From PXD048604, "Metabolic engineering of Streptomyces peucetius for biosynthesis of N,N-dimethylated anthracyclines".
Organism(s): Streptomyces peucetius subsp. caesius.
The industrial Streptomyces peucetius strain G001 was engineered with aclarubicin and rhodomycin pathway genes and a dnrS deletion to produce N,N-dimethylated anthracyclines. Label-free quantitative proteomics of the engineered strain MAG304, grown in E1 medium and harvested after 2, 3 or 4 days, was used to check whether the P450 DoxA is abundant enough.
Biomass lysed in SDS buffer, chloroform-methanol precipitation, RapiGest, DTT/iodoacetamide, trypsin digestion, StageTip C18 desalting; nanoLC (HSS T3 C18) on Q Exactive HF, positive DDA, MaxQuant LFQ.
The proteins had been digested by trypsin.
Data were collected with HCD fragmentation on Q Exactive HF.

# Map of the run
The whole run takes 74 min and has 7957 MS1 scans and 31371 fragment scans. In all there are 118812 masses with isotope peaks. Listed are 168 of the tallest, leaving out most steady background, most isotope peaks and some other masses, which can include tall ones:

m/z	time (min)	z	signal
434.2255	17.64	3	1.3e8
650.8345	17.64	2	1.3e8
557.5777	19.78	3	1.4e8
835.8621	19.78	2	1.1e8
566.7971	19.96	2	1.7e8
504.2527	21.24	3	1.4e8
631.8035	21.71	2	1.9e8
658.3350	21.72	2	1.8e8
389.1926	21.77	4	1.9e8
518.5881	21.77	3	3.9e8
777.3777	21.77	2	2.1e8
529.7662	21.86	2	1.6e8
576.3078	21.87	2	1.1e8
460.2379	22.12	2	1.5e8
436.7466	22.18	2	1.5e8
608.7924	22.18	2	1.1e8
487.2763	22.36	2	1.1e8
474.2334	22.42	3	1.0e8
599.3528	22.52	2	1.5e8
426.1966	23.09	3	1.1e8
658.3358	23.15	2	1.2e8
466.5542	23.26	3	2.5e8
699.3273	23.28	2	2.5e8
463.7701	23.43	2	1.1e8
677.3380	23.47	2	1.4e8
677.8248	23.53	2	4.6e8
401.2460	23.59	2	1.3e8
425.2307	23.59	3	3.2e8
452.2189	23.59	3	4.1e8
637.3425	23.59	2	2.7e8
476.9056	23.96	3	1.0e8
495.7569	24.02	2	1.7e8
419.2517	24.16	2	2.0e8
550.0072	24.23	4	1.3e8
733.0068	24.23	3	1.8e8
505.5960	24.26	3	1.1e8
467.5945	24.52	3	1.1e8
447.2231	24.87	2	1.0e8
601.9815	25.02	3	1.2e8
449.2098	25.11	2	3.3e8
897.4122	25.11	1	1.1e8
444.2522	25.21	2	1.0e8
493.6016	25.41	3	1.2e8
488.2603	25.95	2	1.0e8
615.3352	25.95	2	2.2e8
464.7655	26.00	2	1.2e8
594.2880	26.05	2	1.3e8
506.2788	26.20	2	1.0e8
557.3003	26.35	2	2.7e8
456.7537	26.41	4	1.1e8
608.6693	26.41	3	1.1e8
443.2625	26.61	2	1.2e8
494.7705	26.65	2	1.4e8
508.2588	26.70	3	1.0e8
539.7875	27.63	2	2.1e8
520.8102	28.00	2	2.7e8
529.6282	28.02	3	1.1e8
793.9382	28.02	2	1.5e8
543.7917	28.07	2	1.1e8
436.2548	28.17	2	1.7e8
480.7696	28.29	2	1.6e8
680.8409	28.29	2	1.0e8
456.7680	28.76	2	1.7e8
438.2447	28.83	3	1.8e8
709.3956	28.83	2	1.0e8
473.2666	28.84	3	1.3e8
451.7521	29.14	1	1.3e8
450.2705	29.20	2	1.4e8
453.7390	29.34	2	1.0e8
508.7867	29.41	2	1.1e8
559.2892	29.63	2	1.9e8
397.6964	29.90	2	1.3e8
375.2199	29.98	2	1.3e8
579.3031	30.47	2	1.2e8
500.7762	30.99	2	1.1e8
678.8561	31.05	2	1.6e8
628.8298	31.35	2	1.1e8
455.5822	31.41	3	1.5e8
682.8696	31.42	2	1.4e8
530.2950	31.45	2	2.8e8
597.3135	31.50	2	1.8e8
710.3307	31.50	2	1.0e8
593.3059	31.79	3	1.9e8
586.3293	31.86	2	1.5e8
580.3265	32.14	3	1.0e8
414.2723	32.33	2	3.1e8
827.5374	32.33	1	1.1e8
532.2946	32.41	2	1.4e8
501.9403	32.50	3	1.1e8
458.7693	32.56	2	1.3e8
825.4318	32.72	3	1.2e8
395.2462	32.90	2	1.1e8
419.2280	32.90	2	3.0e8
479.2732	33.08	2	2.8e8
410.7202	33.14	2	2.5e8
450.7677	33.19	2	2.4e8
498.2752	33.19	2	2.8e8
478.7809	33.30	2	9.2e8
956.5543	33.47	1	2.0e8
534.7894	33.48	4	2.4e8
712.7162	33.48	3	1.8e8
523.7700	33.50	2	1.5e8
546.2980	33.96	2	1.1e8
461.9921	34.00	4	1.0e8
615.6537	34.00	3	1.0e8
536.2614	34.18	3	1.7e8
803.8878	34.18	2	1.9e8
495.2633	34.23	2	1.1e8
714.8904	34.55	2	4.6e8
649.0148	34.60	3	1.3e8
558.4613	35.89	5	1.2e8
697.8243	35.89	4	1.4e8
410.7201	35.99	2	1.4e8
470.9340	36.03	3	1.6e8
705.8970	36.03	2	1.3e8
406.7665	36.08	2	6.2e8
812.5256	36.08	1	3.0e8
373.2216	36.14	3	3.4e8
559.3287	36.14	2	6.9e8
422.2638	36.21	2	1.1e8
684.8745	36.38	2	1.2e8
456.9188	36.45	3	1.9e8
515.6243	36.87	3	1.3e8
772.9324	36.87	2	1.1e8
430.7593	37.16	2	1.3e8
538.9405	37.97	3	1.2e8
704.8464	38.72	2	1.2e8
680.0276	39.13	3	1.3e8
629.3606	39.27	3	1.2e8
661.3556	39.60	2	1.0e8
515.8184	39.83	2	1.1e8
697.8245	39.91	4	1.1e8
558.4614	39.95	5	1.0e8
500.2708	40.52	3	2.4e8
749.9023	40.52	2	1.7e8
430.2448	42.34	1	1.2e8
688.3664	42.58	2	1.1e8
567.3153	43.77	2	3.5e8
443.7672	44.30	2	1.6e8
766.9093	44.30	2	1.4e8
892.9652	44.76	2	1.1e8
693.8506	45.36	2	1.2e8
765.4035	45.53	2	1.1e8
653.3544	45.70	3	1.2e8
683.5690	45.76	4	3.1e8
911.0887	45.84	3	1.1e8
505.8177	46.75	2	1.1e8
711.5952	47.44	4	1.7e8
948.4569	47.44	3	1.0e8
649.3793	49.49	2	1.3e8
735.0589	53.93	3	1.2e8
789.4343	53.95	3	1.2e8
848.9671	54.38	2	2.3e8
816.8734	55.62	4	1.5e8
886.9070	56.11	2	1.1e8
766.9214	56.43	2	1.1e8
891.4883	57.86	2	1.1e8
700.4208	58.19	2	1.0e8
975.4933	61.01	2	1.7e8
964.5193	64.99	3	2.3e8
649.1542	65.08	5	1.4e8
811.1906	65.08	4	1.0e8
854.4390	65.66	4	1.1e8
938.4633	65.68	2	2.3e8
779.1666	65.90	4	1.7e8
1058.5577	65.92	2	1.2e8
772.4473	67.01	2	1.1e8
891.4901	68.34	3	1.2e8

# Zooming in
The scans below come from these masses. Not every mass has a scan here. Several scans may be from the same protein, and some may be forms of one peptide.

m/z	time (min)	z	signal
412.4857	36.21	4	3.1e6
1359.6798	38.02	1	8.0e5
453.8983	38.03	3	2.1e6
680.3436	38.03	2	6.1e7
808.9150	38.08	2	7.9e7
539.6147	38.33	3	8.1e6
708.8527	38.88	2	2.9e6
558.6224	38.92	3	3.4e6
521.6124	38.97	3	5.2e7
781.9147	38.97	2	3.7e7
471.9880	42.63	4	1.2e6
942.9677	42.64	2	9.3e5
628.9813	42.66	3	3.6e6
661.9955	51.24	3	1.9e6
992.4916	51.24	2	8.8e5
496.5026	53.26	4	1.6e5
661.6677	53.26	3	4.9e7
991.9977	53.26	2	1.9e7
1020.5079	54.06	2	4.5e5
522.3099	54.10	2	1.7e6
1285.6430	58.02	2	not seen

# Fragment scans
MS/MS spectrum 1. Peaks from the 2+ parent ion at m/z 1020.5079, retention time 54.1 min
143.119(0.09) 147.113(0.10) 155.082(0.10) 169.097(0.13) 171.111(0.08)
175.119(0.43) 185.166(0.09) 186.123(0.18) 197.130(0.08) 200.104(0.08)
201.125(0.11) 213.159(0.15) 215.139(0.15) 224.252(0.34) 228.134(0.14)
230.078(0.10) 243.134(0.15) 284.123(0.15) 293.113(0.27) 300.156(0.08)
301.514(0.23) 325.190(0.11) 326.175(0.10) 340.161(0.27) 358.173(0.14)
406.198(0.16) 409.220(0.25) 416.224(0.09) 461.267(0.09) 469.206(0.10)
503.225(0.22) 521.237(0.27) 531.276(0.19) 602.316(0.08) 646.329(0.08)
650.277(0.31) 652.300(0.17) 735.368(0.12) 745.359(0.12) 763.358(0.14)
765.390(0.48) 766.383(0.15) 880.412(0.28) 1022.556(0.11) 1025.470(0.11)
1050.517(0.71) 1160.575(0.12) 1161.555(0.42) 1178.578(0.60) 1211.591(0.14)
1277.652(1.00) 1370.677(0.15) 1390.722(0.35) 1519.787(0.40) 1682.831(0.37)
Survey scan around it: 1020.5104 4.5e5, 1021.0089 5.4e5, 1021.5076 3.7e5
Leading candidate: [Carbamidomethyl]-DGKYEIVQGLDINEFSR
Chance of being right: 65%
Source protein: Malate dehydrogenase (mdh, A0ABY6IAB7), if the peptide is right
Fragment matches: 143.119 -> GL-CO internal, 171.111 -> GL internal, 175.119 -> y1, 185.166 -> IV-CO internal, 186.123 -> GK internal, 213.159 -> IV internal, 215.139 -> EI-CO internal, 228.134 -> VQ internal, 230.078 -> b2, 243.134 -> EI internal, 293.113 -> YE internal, 340.161 -> b3-H2O, 358.173 -> b3, 406.198 -> YEI internal, 409.220 -> y3, 503.225 -> b4-H2O, 521.237 -> b4, 650.277 -> b5, 652.300 -> y5, 735.368 -> a6, 745.359 -> b6-H2O, 763.358 -> b6, 765.390 -> y6, 880.412 -> y7, 1050.517 -> y9, 1160.575 -> b10, 1161.555 -> y10-NH3, 1178.578 -> y10, 1277.652 -> y11, 1370.677 -> b12-H2O, 1390.722 -> y12, 1519.787 -> y13, 1682.831 -> y14

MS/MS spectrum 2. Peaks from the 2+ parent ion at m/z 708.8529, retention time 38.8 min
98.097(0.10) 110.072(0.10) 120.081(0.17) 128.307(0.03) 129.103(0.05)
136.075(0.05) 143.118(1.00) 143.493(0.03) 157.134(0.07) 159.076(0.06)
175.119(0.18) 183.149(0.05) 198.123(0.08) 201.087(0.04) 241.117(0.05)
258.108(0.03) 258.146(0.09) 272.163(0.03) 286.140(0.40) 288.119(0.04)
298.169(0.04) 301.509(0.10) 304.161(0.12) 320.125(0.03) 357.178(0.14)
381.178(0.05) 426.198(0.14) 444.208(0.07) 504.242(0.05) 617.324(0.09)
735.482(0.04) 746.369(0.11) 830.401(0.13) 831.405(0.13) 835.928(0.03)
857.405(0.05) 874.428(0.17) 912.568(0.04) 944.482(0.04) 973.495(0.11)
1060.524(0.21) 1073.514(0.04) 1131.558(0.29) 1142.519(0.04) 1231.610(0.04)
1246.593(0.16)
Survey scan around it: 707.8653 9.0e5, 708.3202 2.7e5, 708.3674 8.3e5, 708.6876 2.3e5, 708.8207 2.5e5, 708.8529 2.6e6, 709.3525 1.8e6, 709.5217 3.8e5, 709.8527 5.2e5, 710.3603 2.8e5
Leading candidate: [Carbamidomethyl]-IDASVQELAEER
Chance of being right: 85%
Source protein: Malate dehydrogenase (mdh, A0ABY6IAB7)
Fragment matches: 143.118 -> a1, 159.076 -> AS internal, 175.119 -> y1, 201.087 -> AE internal, 258.108 -> QE internal, 258.146 -> a2, 286.140 -> b2, 304.161 -> y2, 357.178 -> b3, 426.198 -> b4-H2O, 444.208 -> b4, 504.242 -> y4, 617.324 -> y5, 746.369 -> y6, 857.405 -> y7-NH3, 874.428 -> y7, 973.495 -> y8, 1060.524 -> y9, 1131.558 -> y10, 1246.593 -> y11

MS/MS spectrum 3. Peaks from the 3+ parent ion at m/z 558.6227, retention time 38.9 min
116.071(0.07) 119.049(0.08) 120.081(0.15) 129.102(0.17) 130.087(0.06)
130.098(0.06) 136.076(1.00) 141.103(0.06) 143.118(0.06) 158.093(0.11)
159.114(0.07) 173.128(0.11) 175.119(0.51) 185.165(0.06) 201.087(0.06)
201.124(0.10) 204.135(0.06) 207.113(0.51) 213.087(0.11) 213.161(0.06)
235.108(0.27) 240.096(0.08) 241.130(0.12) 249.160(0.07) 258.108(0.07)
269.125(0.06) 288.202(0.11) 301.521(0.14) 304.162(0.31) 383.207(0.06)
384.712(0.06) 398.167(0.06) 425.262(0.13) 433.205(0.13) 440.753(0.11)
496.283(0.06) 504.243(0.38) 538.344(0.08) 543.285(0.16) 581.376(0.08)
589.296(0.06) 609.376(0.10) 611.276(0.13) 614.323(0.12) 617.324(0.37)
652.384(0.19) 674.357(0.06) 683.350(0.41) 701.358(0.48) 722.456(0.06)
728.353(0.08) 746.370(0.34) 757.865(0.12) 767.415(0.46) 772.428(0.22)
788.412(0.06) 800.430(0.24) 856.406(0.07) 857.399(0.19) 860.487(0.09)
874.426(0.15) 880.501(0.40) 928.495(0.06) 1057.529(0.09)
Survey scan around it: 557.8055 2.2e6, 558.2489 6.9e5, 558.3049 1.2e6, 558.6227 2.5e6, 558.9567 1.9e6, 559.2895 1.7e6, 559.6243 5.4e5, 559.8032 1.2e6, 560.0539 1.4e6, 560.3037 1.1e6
Leading candidate: TRID[Carbamidomethyl]ASVQELAEER
Chance of being right: 45%
Runners-up: [Carbamidomethyl]-TRIDASVQELAEER - 10%
Too few site-determining ions to place the modification firmly.
Source protein: Malate dehydrogenase (mdh, A0ABY6IAB7), if the peptide is right
Fragment matches (best match): 158.093 -> y1-NH3, 175.119 -> y1, 201.087 -> AE internal, 240.096 -> QE-H2O internal, 241.130 -> b2-NH3, 258.108 -> QE internal, 304.162 -> y2, 433.205 -> y3, 504.243 -> y4, 543.285 -> b4, 614.323 -> b5, 617.324 -> y5, 683.350 -> b6-H2O, 701.358 -> b6, 728.353 -> y6-H2O, 746.370 -> y6, 772.428 -> a7, 800.430 -> b7, 857.399 -> y7-NH3, 874.426 -> y7, 928.495 -> b8, 1057.529 -> b9

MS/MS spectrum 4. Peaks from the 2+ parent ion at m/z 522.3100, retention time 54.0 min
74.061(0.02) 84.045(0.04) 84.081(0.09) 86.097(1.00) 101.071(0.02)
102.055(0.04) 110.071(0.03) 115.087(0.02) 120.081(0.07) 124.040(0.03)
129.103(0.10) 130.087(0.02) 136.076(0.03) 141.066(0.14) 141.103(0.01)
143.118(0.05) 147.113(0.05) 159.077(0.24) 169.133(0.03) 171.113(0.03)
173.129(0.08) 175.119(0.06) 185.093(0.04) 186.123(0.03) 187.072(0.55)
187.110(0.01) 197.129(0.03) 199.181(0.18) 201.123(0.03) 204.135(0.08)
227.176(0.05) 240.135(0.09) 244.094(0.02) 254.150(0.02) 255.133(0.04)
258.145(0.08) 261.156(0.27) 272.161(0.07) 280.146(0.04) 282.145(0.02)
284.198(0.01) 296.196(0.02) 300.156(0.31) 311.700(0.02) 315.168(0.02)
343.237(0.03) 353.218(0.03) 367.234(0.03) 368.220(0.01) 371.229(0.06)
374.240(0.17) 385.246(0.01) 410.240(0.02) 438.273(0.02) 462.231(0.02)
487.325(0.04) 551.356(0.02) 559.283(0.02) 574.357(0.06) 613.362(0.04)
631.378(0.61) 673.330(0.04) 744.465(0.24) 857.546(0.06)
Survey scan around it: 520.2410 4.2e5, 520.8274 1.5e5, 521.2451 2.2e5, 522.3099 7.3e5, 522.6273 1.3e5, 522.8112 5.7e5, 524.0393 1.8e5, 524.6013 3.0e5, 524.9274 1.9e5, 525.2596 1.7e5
Leading candidate: GELLGSLLGGK
Chance of being right: 99%
Fragment matches: 84.045 -> imm. E-H2O, 84.081 -> imm. K-NH3, 86.097 -> imm. L/I, 102.055 -> imm. E, 129.103 -> y1-H2O, 130.087 -> y1-NH3, 143.118 -> LG-CO internal, 147.113 -> y1, 159.077 -> a2, 171.113 -> LG internal, 173.129 -> SL-CO internal, 186.123 -> y2-H2O, 187.072 -> b2, 187.110 -> y2-NH3, 199.181 -> LL-CO internal, 201.123 -> SL internal, 204.135 -> y2, 227.176 -> LL internal, 240.135 -> LGS-H2O internal, 258.145 -> LGS internal, 261.156 -> y3, 272.161 -> a3, 282.145 -> b3-H2O, 284.198 -> LLG internal, 300.156 -> b3, 371.229 -> LLGS internal, 374.240 -> y4, 487.325 -> y5, 574.357 -> y6, 613.362 -> y7-H2O, 631.378 -> y7, 744.465 -> y8, 857.546 -> y9

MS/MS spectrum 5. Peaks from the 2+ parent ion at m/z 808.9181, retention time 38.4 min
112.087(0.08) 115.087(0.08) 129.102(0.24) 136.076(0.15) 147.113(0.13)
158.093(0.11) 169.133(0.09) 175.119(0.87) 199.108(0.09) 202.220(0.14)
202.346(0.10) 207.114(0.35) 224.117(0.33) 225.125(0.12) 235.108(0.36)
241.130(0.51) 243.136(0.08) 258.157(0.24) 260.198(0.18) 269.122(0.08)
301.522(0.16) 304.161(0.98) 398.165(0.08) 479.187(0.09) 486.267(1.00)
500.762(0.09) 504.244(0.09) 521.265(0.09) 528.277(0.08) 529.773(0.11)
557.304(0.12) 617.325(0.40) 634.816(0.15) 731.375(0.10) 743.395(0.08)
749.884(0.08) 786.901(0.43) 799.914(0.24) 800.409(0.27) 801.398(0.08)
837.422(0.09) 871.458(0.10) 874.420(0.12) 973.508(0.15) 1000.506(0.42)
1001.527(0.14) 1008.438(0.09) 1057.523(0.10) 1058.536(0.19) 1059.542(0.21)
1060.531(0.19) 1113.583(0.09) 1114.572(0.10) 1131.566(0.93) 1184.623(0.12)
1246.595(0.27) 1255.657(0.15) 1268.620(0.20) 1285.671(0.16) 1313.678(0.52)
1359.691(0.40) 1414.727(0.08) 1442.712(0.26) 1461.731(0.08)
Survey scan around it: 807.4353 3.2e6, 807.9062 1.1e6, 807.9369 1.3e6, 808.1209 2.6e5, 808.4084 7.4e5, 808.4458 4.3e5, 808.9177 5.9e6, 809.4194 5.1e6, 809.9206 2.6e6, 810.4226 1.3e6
Against scan 2, this peptide measures about 200.13 Da heavier. Recurring here: scan 2's y2, y4, y5, y7, y8, y9, y10 and y11. Moved by the same mass: scan 2's b2 to 486.267 (b4 here), b3 to 557.304 (b5 here).
Leading candidate: TRIDASVQELAEER
Chance of being right: 99%
Source protein: Malate dehydrogenase (mdh, A0ABY6IAB7)
Fragment matches: 112.087 -> imm. R-NH3, 158.093 -> y1-NH3, 175.119 -> y1, 225.125 -> EL-H2O internal, 241.130 -> b2-NH3, 243.136 -> EL internal, 258.157 -> b2, 304.161 -> y2, 486.267 -> b4, 500.762 -> b9++, 504.244 -> y4, 557.304 -> b5, 617.325 -> y5, 743.395 -> b7, 749.884 -> y13-NH3++, 799.914 -> prec-H2O++, 800.409 -> prec-NH3++, 871.458 -> b8, 874.420 -> y7, 973.508 -> y8, 1000.506 -> b9, 1060.531 -> y9, 1113.583 -> b10, 1131.566 -> y10, 1184.623 -> b11, 1246.595 -> y11, 1285.671 -> a12, 1313.678 -> b12, 1359.691 -> y12, 1414.727 -> a13, 1442.712 -> b13

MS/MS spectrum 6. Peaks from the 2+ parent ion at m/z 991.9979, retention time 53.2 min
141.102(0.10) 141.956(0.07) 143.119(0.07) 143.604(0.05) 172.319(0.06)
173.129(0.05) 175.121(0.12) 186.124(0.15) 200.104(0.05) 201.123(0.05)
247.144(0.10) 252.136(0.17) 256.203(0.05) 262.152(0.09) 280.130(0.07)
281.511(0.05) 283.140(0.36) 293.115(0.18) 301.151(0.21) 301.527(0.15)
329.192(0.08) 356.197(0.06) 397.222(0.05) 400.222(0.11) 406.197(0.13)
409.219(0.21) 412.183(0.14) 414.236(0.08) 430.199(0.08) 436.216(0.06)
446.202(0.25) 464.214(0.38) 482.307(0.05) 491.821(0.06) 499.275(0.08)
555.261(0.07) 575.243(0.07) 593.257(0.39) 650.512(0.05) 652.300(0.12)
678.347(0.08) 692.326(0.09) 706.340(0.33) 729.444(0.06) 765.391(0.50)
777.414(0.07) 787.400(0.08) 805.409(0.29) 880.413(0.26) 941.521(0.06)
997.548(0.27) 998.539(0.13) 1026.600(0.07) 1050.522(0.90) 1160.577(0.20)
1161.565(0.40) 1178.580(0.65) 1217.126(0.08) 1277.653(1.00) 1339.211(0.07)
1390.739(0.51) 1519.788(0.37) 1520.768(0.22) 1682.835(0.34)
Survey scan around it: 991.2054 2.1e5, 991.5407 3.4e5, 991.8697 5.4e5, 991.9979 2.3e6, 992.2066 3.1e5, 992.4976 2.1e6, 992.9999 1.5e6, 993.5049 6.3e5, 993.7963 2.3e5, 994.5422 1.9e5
Leading candidate: DGKYEIVQGLDINEFSR
Chance of being right: 99%
Source protein: Malate dehydrogenase (mdh, A0ABY6IAB7)
Fragment matches: 175.121 -> y1, 186.124 -> GK internal, 262.152 -> y2, 283.140 -> b3-H2O, 293.115 -> YE internal, 301.151 -> b3, 406.197 -> YEI internal, 409.219 -> y3, 436.216 -> a4, 446.202 -> b4-H2O, 464.214 -> b4, 575.243 -> b5-H2O, 593.257 -> b5, 652.300 -> y5, 678.347 -> a6, 706.340 -> b6, 765.391 -> y6, 777.414 -> a7, 787.400 -> b7-H2O, 805.409 -> b7, 880.413 -> y7, 1050.522 -> y9, 1160.577 -> y10-H2O, 1161.565 -> y10-NH3, 1178.580 -> y10, 1277.653 -> y11, 1390.739 -> y12, 1519.788 -> y13, 1682.835 -> y14

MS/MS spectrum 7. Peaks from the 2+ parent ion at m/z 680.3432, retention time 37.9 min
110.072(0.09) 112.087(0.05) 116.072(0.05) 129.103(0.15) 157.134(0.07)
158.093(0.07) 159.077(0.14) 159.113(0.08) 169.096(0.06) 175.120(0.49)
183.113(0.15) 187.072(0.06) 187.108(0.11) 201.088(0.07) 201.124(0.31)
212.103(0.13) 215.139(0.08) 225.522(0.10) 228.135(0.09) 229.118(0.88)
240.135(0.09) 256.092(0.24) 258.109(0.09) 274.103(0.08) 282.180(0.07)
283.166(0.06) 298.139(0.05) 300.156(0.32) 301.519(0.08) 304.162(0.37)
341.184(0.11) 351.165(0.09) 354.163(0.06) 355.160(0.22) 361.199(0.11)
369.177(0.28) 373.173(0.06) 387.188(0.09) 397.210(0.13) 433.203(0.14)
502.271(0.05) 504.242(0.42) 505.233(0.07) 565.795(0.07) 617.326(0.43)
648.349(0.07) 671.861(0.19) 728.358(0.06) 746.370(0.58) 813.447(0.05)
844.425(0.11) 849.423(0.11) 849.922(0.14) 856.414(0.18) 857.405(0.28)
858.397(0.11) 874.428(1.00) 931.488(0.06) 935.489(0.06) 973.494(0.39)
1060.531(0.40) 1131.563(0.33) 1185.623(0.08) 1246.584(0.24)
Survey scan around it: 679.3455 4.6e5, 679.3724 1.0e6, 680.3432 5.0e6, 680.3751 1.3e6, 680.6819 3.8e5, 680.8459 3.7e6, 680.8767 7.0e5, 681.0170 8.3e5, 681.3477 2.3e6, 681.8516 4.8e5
Relative to scan 2, this peptide measures about 57.02 Da lighter. The peaks in common include scan 2's y4, y5, y6, y7, y8, y9, y10 and y11. Moved by the same mass: that scan's b2 to 229.118, b3 to 300.156, b4 to 387.188.
Leading candidate: IDASVQELAEER
Chance of being right: 99%
Source protein: Malate dehydrogenase (mdh, A0ABY6IAB7)
Fragment matches: 112.087 -> imm. R-NH3, 158.093 -> y1-NH3, 159.077 -> AS internal, 159.113 -> SV-CO internal, 169.096 -> SV-H2O internal, 175.120 -> y1, 187.072 -> DA internal, 187.108 -> SV internal, 201.088 -> AE internal, 201.124 -> a2, 228.135 -> VQ internal, 229.118 -> b2, 256.092 -> DAS-H2O internal, 258.109 -> QE internal, 274.103 -> DAS internal, 300.156 -> b3, 304.162 -> y2, 369.177 -> b4-H2O, 373.173 -> DASV internal, 387.188 -> b4, 433.203 -> y3, 504.242 -> y4, 617.326 -> y5, 728.358 -> y6-H2O, 746.370 -> y6, 856.414 -> y7-H2O, 857.405 -> y7-NH3, 874.428 -> y7, 973.494 -> y8, 1060.531 -> y9, 1131.563 -> y10, 1246.584 -> y11

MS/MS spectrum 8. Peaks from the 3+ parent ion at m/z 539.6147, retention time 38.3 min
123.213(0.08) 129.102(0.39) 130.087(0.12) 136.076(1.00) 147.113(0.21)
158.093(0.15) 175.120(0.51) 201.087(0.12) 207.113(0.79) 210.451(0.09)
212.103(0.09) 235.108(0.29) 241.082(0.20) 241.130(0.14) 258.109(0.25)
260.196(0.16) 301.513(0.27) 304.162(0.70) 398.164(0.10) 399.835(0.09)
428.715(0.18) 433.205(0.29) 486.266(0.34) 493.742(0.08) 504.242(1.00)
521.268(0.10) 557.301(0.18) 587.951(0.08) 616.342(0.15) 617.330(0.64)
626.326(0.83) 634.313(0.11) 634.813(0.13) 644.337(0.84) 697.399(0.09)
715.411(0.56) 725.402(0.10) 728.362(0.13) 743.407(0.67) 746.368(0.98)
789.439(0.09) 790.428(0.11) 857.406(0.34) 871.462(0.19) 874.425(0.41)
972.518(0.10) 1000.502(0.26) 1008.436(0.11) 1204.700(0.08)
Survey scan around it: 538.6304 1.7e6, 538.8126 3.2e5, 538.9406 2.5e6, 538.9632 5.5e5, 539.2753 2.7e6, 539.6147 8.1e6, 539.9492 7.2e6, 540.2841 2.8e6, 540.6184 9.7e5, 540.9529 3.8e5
The same neutral mass as scan 5, in a different charge state and at about the same time. Recurring here: that scan's b7, b8, b9, y1, y2, y4, y5 and y7.
Leading candidate: TRIDASVQELAEER
Chance of being right: 99%
Source protein: Malate dehydrogenase (mdh, A0ABY6IAB7)
Fragment matches: 158.093 -> y1-NH3, 175.120 -> y1, 201.087 -> AE internal, 241.130 -> b2-NH3, 258.109 -> QE internal, 304.162 -> y2, 428.715 -> y7-H2O++, 433.205 -> y3, 486.266 -> b4, 504.242 -> y4, 557.301 -> b5, 616.342 -> a6, 617.330 -> y5, 626.326 -> b6-H2O, 644.337 -> b6, 715.411 -> a7, 725.402 -> b7-H2O, 728.362 -> y6-H2O, 743.407 -> b7, 746.368 -> y6, 857.406 -> y7-NH3, 871.462 -> b8, 874.425 -> y7, 972.518 -> a9, 1000.502 -> b9

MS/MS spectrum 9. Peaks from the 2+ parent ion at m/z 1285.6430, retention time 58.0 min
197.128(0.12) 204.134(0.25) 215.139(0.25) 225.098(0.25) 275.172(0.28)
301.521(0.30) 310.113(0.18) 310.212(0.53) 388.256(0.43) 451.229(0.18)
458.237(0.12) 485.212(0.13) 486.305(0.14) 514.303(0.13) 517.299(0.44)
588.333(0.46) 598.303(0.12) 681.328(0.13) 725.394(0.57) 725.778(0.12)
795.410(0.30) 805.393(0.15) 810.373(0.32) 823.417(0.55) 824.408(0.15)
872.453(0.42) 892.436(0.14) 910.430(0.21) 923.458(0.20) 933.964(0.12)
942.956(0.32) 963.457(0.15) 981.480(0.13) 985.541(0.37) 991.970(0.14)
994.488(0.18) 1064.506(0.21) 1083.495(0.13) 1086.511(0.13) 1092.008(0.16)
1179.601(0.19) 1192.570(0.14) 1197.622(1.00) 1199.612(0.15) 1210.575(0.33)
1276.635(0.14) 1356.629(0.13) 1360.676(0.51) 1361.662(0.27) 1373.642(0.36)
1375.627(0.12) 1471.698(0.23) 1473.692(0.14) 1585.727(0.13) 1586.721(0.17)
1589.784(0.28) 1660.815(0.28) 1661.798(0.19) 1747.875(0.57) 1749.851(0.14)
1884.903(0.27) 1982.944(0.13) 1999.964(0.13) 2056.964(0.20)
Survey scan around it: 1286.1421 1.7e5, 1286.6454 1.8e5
Leading candidate: LTIWGN[Deamidated]HSATQYPDIFHAEIAGK
Chance of being right: 95%
Source protein: Malate dehydrogenase (mdh, A0ABY6IAB7)
Fragment matches: 197.128 -> b2-H2O, 204.134 -> y2, 215.139 -> b2, 225.098 -> HS internal, 275.172 -> y3, 310.113 -> GN[Deamidated]H internal, 310.212 -> b3-H2O, 388.256 -> y4, 451.229 -> HAEI internal, 458.237 -> TIWG internal, 485.212 -> FHAE internal, 486.305 -> a4, 514.303 -> b4, 517.299 -> y5, 588.333 -> y6, 725.394 -> y7, 795.410 -> y14++, 805.393 -> b7-H2O, 823.417 -> b7, 872.453 -> y8, 892.436 -> b8-H2O, 910.430 -> b8, 923.458 -> b16++, 933.964 -> y17-H2O++, 942.956 -> y17++, 963.457 -> b9-H2O, 981.480 -> b9, 985.541 -> y9, 991.970 -> b17++, 1064.506 -> b10-H2O, 1083.495 -> b19-NH3++, 1092.008 -> b19++, 1179.601 -> y11-H2O, 1192.570 -> b11-H2O, 1197.622 -> y11, 1210.575 -> b11, 1276.635 -> prec-H2O++, 1356.629 -> b12-NH3, 1360.676 -> y12, 1373.642 -> b12, 1471.698 -> y13-NH3, 1585.727 -> b14, 1586.721 -> b14 isotope, 1589.784 -> y14, 1660.815 -> y15, 1747.875 -> y16, 1884.903 -> y17, 1982.944 -> b17, 1999.964 -> y18, 2056.964 -> y19

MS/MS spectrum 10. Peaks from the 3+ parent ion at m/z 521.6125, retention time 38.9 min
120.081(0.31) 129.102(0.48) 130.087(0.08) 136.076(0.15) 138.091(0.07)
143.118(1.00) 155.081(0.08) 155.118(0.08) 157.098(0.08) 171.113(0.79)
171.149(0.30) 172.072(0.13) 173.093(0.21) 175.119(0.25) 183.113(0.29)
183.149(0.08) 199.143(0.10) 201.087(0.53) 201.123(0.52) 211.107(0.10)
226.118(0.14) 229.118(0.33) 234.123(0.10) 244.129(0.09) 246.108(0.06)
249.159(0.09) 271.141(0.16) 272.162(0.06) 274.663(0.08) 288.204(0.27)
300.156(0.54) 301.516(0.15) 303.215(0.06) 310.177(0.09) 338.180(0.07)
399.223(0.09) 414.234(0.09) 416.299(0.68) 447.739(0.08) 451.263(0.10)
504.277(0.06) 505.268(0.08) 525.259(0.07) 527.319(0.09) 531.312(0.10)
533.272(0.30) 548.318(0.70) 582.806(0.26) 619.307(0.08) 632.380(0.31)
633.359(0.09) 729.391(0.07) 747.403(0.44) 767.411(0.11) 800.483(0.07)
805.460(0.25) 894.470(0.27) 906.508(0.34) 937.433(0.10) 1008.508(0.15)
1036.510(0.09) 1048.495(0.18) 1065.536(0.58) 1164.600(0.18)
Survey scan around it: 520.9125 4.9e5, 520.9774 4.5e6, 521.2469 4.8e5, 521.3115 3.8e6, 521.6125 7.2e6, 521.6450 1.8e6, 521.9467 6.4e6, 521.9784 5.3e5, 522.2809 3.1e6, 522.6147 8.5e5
Leading candidate: VAEVVGNFDTDLRK
Chance of being right: 99%
Fragment matches: 120.081 -> imm. F, 129.102 -> y1-H2O, 130.087 -> y1-NH3, 143.118 -> a2, 157.098 -> VG internal, 171.113 -> b2, 171.149 -> VV-CO internal, 172.072 -> GN internal, 173.093 -> AE-CO internal, 199.143 -> VV internal, 201.087 -> AE internal, 201.123 -> EV-CO internal, 211.107 -> EV-H2O internal, 229.118 -> EV internal, 271.141 -> VGN internal, 272.162 -> a3, 300.156 -> b3, 303.215 -> y2, 399.223 -> b4, 416.299 -> y3, 447.739 -> y7++, 533.272 -> y9++, 582.806 -> y10++, 632.380 -> y5, 729.391 -> y6-H2O, 747.403 -> y6, 894.470 -> y7, 1008.508 -> y8, 1065.536 -> y9, 1164.600 -> y10
Looks chimeric with: KAVDKITGSLPLYR/3 at m/z 520.98, with 175.119 -> y1, 338.180 -> y2, 414.234 -> b4, 548.318 -> y4, 805.460 -> y7, 906.508 -> y8

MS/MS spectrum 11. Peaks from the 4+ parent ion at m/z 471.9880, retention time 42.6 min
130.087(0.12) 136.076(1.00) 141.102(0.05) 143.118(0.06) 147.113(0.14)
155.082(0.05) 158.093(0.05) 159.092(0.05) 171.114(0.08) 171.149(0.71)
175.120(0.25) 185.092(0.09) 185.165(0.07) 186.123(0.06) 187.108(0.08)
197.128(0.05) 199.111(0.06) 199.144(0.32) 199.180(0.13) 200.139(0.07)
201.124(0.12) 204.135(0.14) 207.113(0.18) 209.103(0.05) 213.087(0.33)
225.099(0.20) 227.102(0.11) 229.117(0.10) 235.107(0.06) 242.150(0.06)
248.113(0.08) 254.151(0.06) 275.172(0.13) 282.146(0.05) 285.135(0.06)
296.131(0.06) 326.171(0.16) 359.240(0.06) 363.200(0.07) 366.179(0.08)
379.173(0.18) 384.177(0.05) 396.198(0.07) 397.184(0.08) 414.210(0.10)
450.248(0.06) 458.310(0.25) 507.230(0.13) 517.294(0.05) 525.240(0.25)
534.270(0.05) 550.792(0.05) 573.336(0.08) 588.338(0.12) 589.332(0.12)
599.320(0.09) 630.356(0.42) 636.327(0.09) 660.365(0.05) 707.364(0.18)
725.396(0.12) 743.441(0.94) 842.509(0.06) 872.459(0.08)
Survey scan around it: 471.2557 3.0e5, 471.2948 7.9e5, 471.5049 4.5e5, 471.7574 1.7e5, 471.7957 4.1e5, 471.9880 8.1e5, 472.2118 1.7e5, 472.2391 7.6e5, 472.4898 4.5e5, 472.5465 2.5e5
Relative to scan 9, this peptide measures about 685.35 Da lighter. The peaks in common include that scan's y2, y3, y5, y6, y7 and y8. Moved by the same mass: that scan's b9 to 296.131 (b3 here).
Leading candidate: HSATQYPDIFHAEIAGK
Chance of being right: 99%
Source protein: Malate dehydrogenase (mdh, A0ABY6IAB7)
Fragment matches: 130.087 -> y1-NH3, 136.076 -> imm. Y, 147.113 -> y1, 186.123 -> y2-H2O, 187.108 -> y2-NH3, 204.135 -> y2, 225.099 -> b2, 242.150 -> IAG internal, 275.172 -> y3, 296.131 -> b3, 326.171 -> PDI internal, 363.200 -> y7++, 379.173 -> b4-H2O, 384.177 -> b7-H2O++, 397.184 -> b4, 507.230 -> b9++, 517.294 -> y5, 525.240 -> b5, 550.792 -> y10++, 588.338 -> y6, 599.320 -> y11++, 725.396 -> y7, 872.459 -> y8

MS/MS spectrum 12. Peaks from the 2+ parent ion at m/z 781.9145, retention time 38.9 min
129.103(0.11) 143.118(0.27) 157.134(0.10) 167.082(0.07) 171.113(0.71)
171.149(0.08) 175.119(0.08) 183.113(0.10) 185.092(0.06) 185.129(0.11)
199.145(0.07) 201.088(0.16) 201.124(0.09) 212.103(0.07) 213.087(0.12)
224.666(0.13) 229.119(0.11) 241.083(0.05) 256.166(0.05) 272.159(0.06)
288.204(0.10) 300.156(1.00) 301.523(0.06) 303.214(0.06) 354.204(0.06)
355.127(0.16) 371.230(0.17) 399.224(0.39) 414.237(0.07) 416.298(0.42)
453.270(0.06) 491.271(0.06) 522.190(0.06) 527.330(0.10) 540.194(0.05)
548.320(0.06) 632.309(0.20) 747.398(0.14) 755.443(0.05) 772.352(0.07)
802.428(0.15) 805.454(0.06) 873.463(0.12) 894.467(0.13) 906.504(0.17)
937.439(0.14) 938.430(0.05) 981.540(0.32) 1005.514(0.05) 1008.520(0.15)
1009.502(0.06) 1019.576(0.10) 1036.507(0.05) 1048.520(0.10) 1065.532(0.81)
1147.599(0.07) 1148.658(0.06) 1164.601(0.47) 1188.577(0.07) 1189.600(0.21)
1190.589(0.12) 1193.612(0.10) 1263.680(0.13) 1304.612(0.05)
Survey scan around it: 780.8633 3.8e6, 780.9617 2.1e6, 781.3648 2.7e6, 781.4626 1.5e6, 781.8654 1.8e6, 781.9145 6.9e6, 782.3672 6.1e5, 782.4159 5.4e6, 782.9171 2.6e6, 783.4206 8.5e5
The same neutral mass as scan 10, at another charge and at about the same time. The peaks in common include scan 10's b4, y2, y3, y6, y7, y8, y9 and y10.
Leading candidate: VAEVVGNFDTDLRK
Chance of being right: 99%
Fragment matches: 129.103 -> y1-H2O, 143.118 -> a2, 171.113 -> b2, 171.149 -> VV-CO internal, 199.145 -> VV internal, 201.088 -> AE internal, 201.124 -> EV-CO internal, 229.119 -> EV internal, 256.166 -> VVG internal, 272.159 -> a3, 300.156 -> b3, 303.214 -> y2, 371.230 -> a4, 399.224 -> b4, 416.298 -> y3, 747.398 -> y6, 894.467 -> y7, 1008.520 -> y8, 1065.532 -> y9, 1164.601 -> y10, 1263.680 -> y11
Looks chimeric with: KAVDKITGSLPLYR/2 at m/z 780.96, with 175.119 -> y1, 414.237 -> b4, 548.320 -> y4, 805.454 -> y7, 906.504 -> y8

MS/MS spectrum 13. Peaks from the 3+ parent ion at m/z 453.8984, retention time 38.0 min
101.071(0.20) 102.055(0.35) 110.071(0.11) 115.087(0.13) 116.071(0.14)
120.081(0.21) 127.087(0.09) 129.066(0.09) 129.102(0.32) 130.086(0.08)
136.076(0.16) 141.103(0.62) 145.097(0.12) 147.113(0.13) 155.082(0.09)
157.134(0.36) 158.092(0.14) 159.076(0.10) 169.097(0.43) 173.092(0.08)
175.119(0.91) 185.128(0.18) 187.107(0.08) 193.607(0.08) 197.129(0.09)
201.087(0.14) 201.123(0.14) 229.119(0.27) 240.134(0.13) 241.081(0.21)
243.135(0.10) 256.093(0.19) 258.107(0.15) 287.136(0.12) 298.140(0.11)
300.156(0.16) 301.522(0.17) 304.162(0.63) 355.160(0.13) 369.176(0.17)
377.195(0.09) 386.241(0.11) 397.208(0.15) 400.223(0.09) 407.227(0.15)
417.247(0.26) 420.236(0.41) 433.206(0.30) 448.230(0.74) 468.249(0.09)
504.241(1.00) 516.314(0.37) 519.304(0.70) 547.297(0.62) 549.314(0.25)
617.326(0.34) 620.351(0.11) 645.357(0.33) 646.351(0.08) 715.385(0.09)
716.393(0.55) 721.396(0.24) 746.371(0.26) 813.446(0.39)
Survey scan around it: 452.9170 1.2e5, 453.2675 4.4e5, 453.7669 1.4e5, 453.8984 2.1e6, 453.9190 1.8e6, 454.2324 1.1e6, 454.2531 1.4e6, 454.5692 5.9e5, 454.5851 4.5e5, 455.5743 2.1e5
Same neutral mass as scan 7, at another charge and at about the same time. Shared peaks include scan 7's b2, b3, y1, y2, y3, y4, y5 and y6.
Leading candidate: IDASVQELAEER
Chance of being right: 99%
Source protein: Malate dehydrogenase (mdh, A0ABY6IAB7)
Fragment matches: 101.071 -> imm. Q, 102.055 -> imm. E, 158.092 -> y1-NH3, 175.119 -> y1, 201.123 -> a2, 229.119 -> b2, 287.136 -> y2-NH3, 300.156 -> b3, 304.162 -> y2, 369.176 -> b4-H2O, 433.206 -> y3, 468.249 -> b5-H2O, 504.241 -> y4, 617.326 -> y5, 746.371 -> y6
Looks chimeric with: RGYAVPAEVLER/3 at m/z 453.92, with 377.195 -> b3, 417.247 -> y3, 448.230 -> b4, 516.314 -> y4, 547.297 -> b5, 645.357 -> y5, 715.385 -> b7, 716.393 -> y6, 813.446 -> y7

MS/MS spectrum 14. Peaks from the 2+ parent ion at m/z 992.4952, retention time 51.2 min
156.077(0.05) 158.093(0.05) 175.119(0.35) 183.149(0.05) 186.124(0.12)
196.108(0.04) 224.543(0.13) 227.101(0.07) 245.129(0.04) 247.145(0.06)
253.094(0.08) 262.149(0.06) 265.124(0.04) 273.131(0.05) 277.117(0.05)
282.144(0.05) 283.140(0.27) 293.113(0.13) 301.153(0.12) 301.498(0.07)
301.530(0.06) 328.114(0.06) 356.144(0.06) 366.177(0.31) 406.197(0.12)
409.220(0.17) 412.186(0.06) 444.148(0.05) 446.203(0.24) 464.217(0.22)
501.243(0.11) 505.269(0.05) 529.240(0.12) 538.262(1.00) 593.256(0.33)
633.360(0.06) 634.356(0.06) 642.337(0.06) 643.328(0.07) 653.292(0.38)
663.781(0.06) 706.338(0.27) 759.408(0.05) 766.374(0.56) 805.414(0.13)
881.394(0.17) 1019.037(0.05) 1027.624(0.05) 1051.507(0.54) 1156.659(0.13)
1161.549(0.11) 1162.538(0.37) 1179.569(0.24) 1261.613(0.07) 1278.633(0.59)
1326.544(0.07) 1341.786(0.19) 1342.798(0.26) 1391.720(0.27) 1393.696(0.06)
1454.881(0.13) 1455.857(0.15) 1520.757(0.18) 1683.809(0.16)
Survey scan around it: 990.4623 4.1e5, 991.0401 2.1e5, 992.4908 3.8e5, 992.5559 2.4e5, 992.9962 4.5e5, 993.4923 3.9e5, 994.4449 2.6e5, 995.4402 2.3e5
Against scan 6, this peptide measures about 0.99 Da heavier. Shared peaks include scan 6's b3, b4, b5, b6, b7, y1, y2 and y3. Moved by the same mass: scan 6's y5 to 653.292, y6 to 766.374, y7 to 881.394, y9 to 1051.507, y10 to 1179.569.
Leading candidate: DGKYEIVQGLDIN[Deamidated]EFSR
Chance of being right: 90%
Source protein: Malate dehydrogenase (mdh, A0ABY6IAB7)
Fragment matches: 158.093 -> y1-NH3, 175.119 -> y1, 186.124 -> GK internal, 245.129 -> y2-NH3, 262.149 -> y2, 277.117 -> EF internal, 283.140 -> b3-H2O, 293.113 -> YE internal, 301.153 -> b3, 406.197 -> YEI internal, 409.220 -> y3, 446.203 -> b4-H2O, 464.217 -> b4, 505.269 -> YEIV internal, 538.262 -> y4, 593.256 -> b5, 653.292 -> y5, 706.338 -> b6, 766.374 -> y6, 805.414 -> b7, 881.394 -> y7, 1051.507 -> y9, 1161.549 -> y10-H2O, 1162.538 -> y10-NH3, 1179.569 -> y10, 1261.613 -> y11-NH3, 1278.633 -> y11, 1391.720 -> y12, 1520.757 -> y13, 1683.809 -> y14

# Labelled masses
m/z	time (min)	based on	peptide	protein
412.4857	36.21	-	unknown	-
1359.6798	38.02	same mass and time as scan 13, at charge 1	IDASVQELAEER	mdh
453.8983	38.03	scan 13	IDASVQELAEER	mdh
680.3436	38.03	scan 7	IDASVQELAEER	mdh
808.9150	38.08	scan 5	TRIDASVQELAEER	mdh
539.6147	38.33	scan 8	TRIDASVQELAEER	mdh
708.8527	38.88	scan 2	[Carbamidomethyl]-IDASVQELAEER	mdh
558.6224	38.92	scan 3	TRID[Carbamidomethyl]ASVQELAEER (only a guess)	mdh, if the peptide is right
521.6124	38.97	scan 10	VAEVVGNFDTDLRK	-
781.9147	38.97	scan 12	VAEVVGNFDTDLRK	-
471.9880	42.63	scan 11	HSATQYPDIFHAEIAGK	mdh
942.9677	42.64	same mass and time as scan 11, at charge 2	HSATQYPDIFHAEIAGK	mdh
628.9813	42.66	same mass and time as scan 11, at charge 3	HSATQYPDIFHAEIAGK	mdh
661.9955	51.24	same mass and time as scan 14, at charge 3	DGKYEIVQGLDIN[Deamidated]EFSR	mdh
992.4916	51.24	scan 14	DGKYEIVQGLDIN[Deamidated]EFSR	mdh
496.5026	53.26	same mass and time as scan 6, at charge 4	DGKYEIVQGLDINEFSR	mdh
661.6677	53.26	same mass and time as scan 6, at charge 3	DGKYEIVQGLDINEFSR	mdh
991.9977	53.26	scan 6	DGKYEIVQGLDINEFSR	mdh
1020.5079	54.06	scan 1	[Carbamidomethyl]-DGKYEIVQGLDINEFSR (uncertain)	mdh, if the peptide is right
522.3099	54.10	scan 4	GELLGSLLGGK	-
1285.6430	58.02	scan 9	LTIWGN[Deamidated]HSATQYPDIFHAEIAGK	mdh

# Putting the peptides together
- Scans 2, 5, 6, 7, 8, 9, 11, 13 and 14: 5 peptides of Malate dehydrogenase (mdh, A0ABY6IAB7). These scans cover residues 182-204 and 290-320 of its 329 residues. Scans 1 and 3 may belong here too.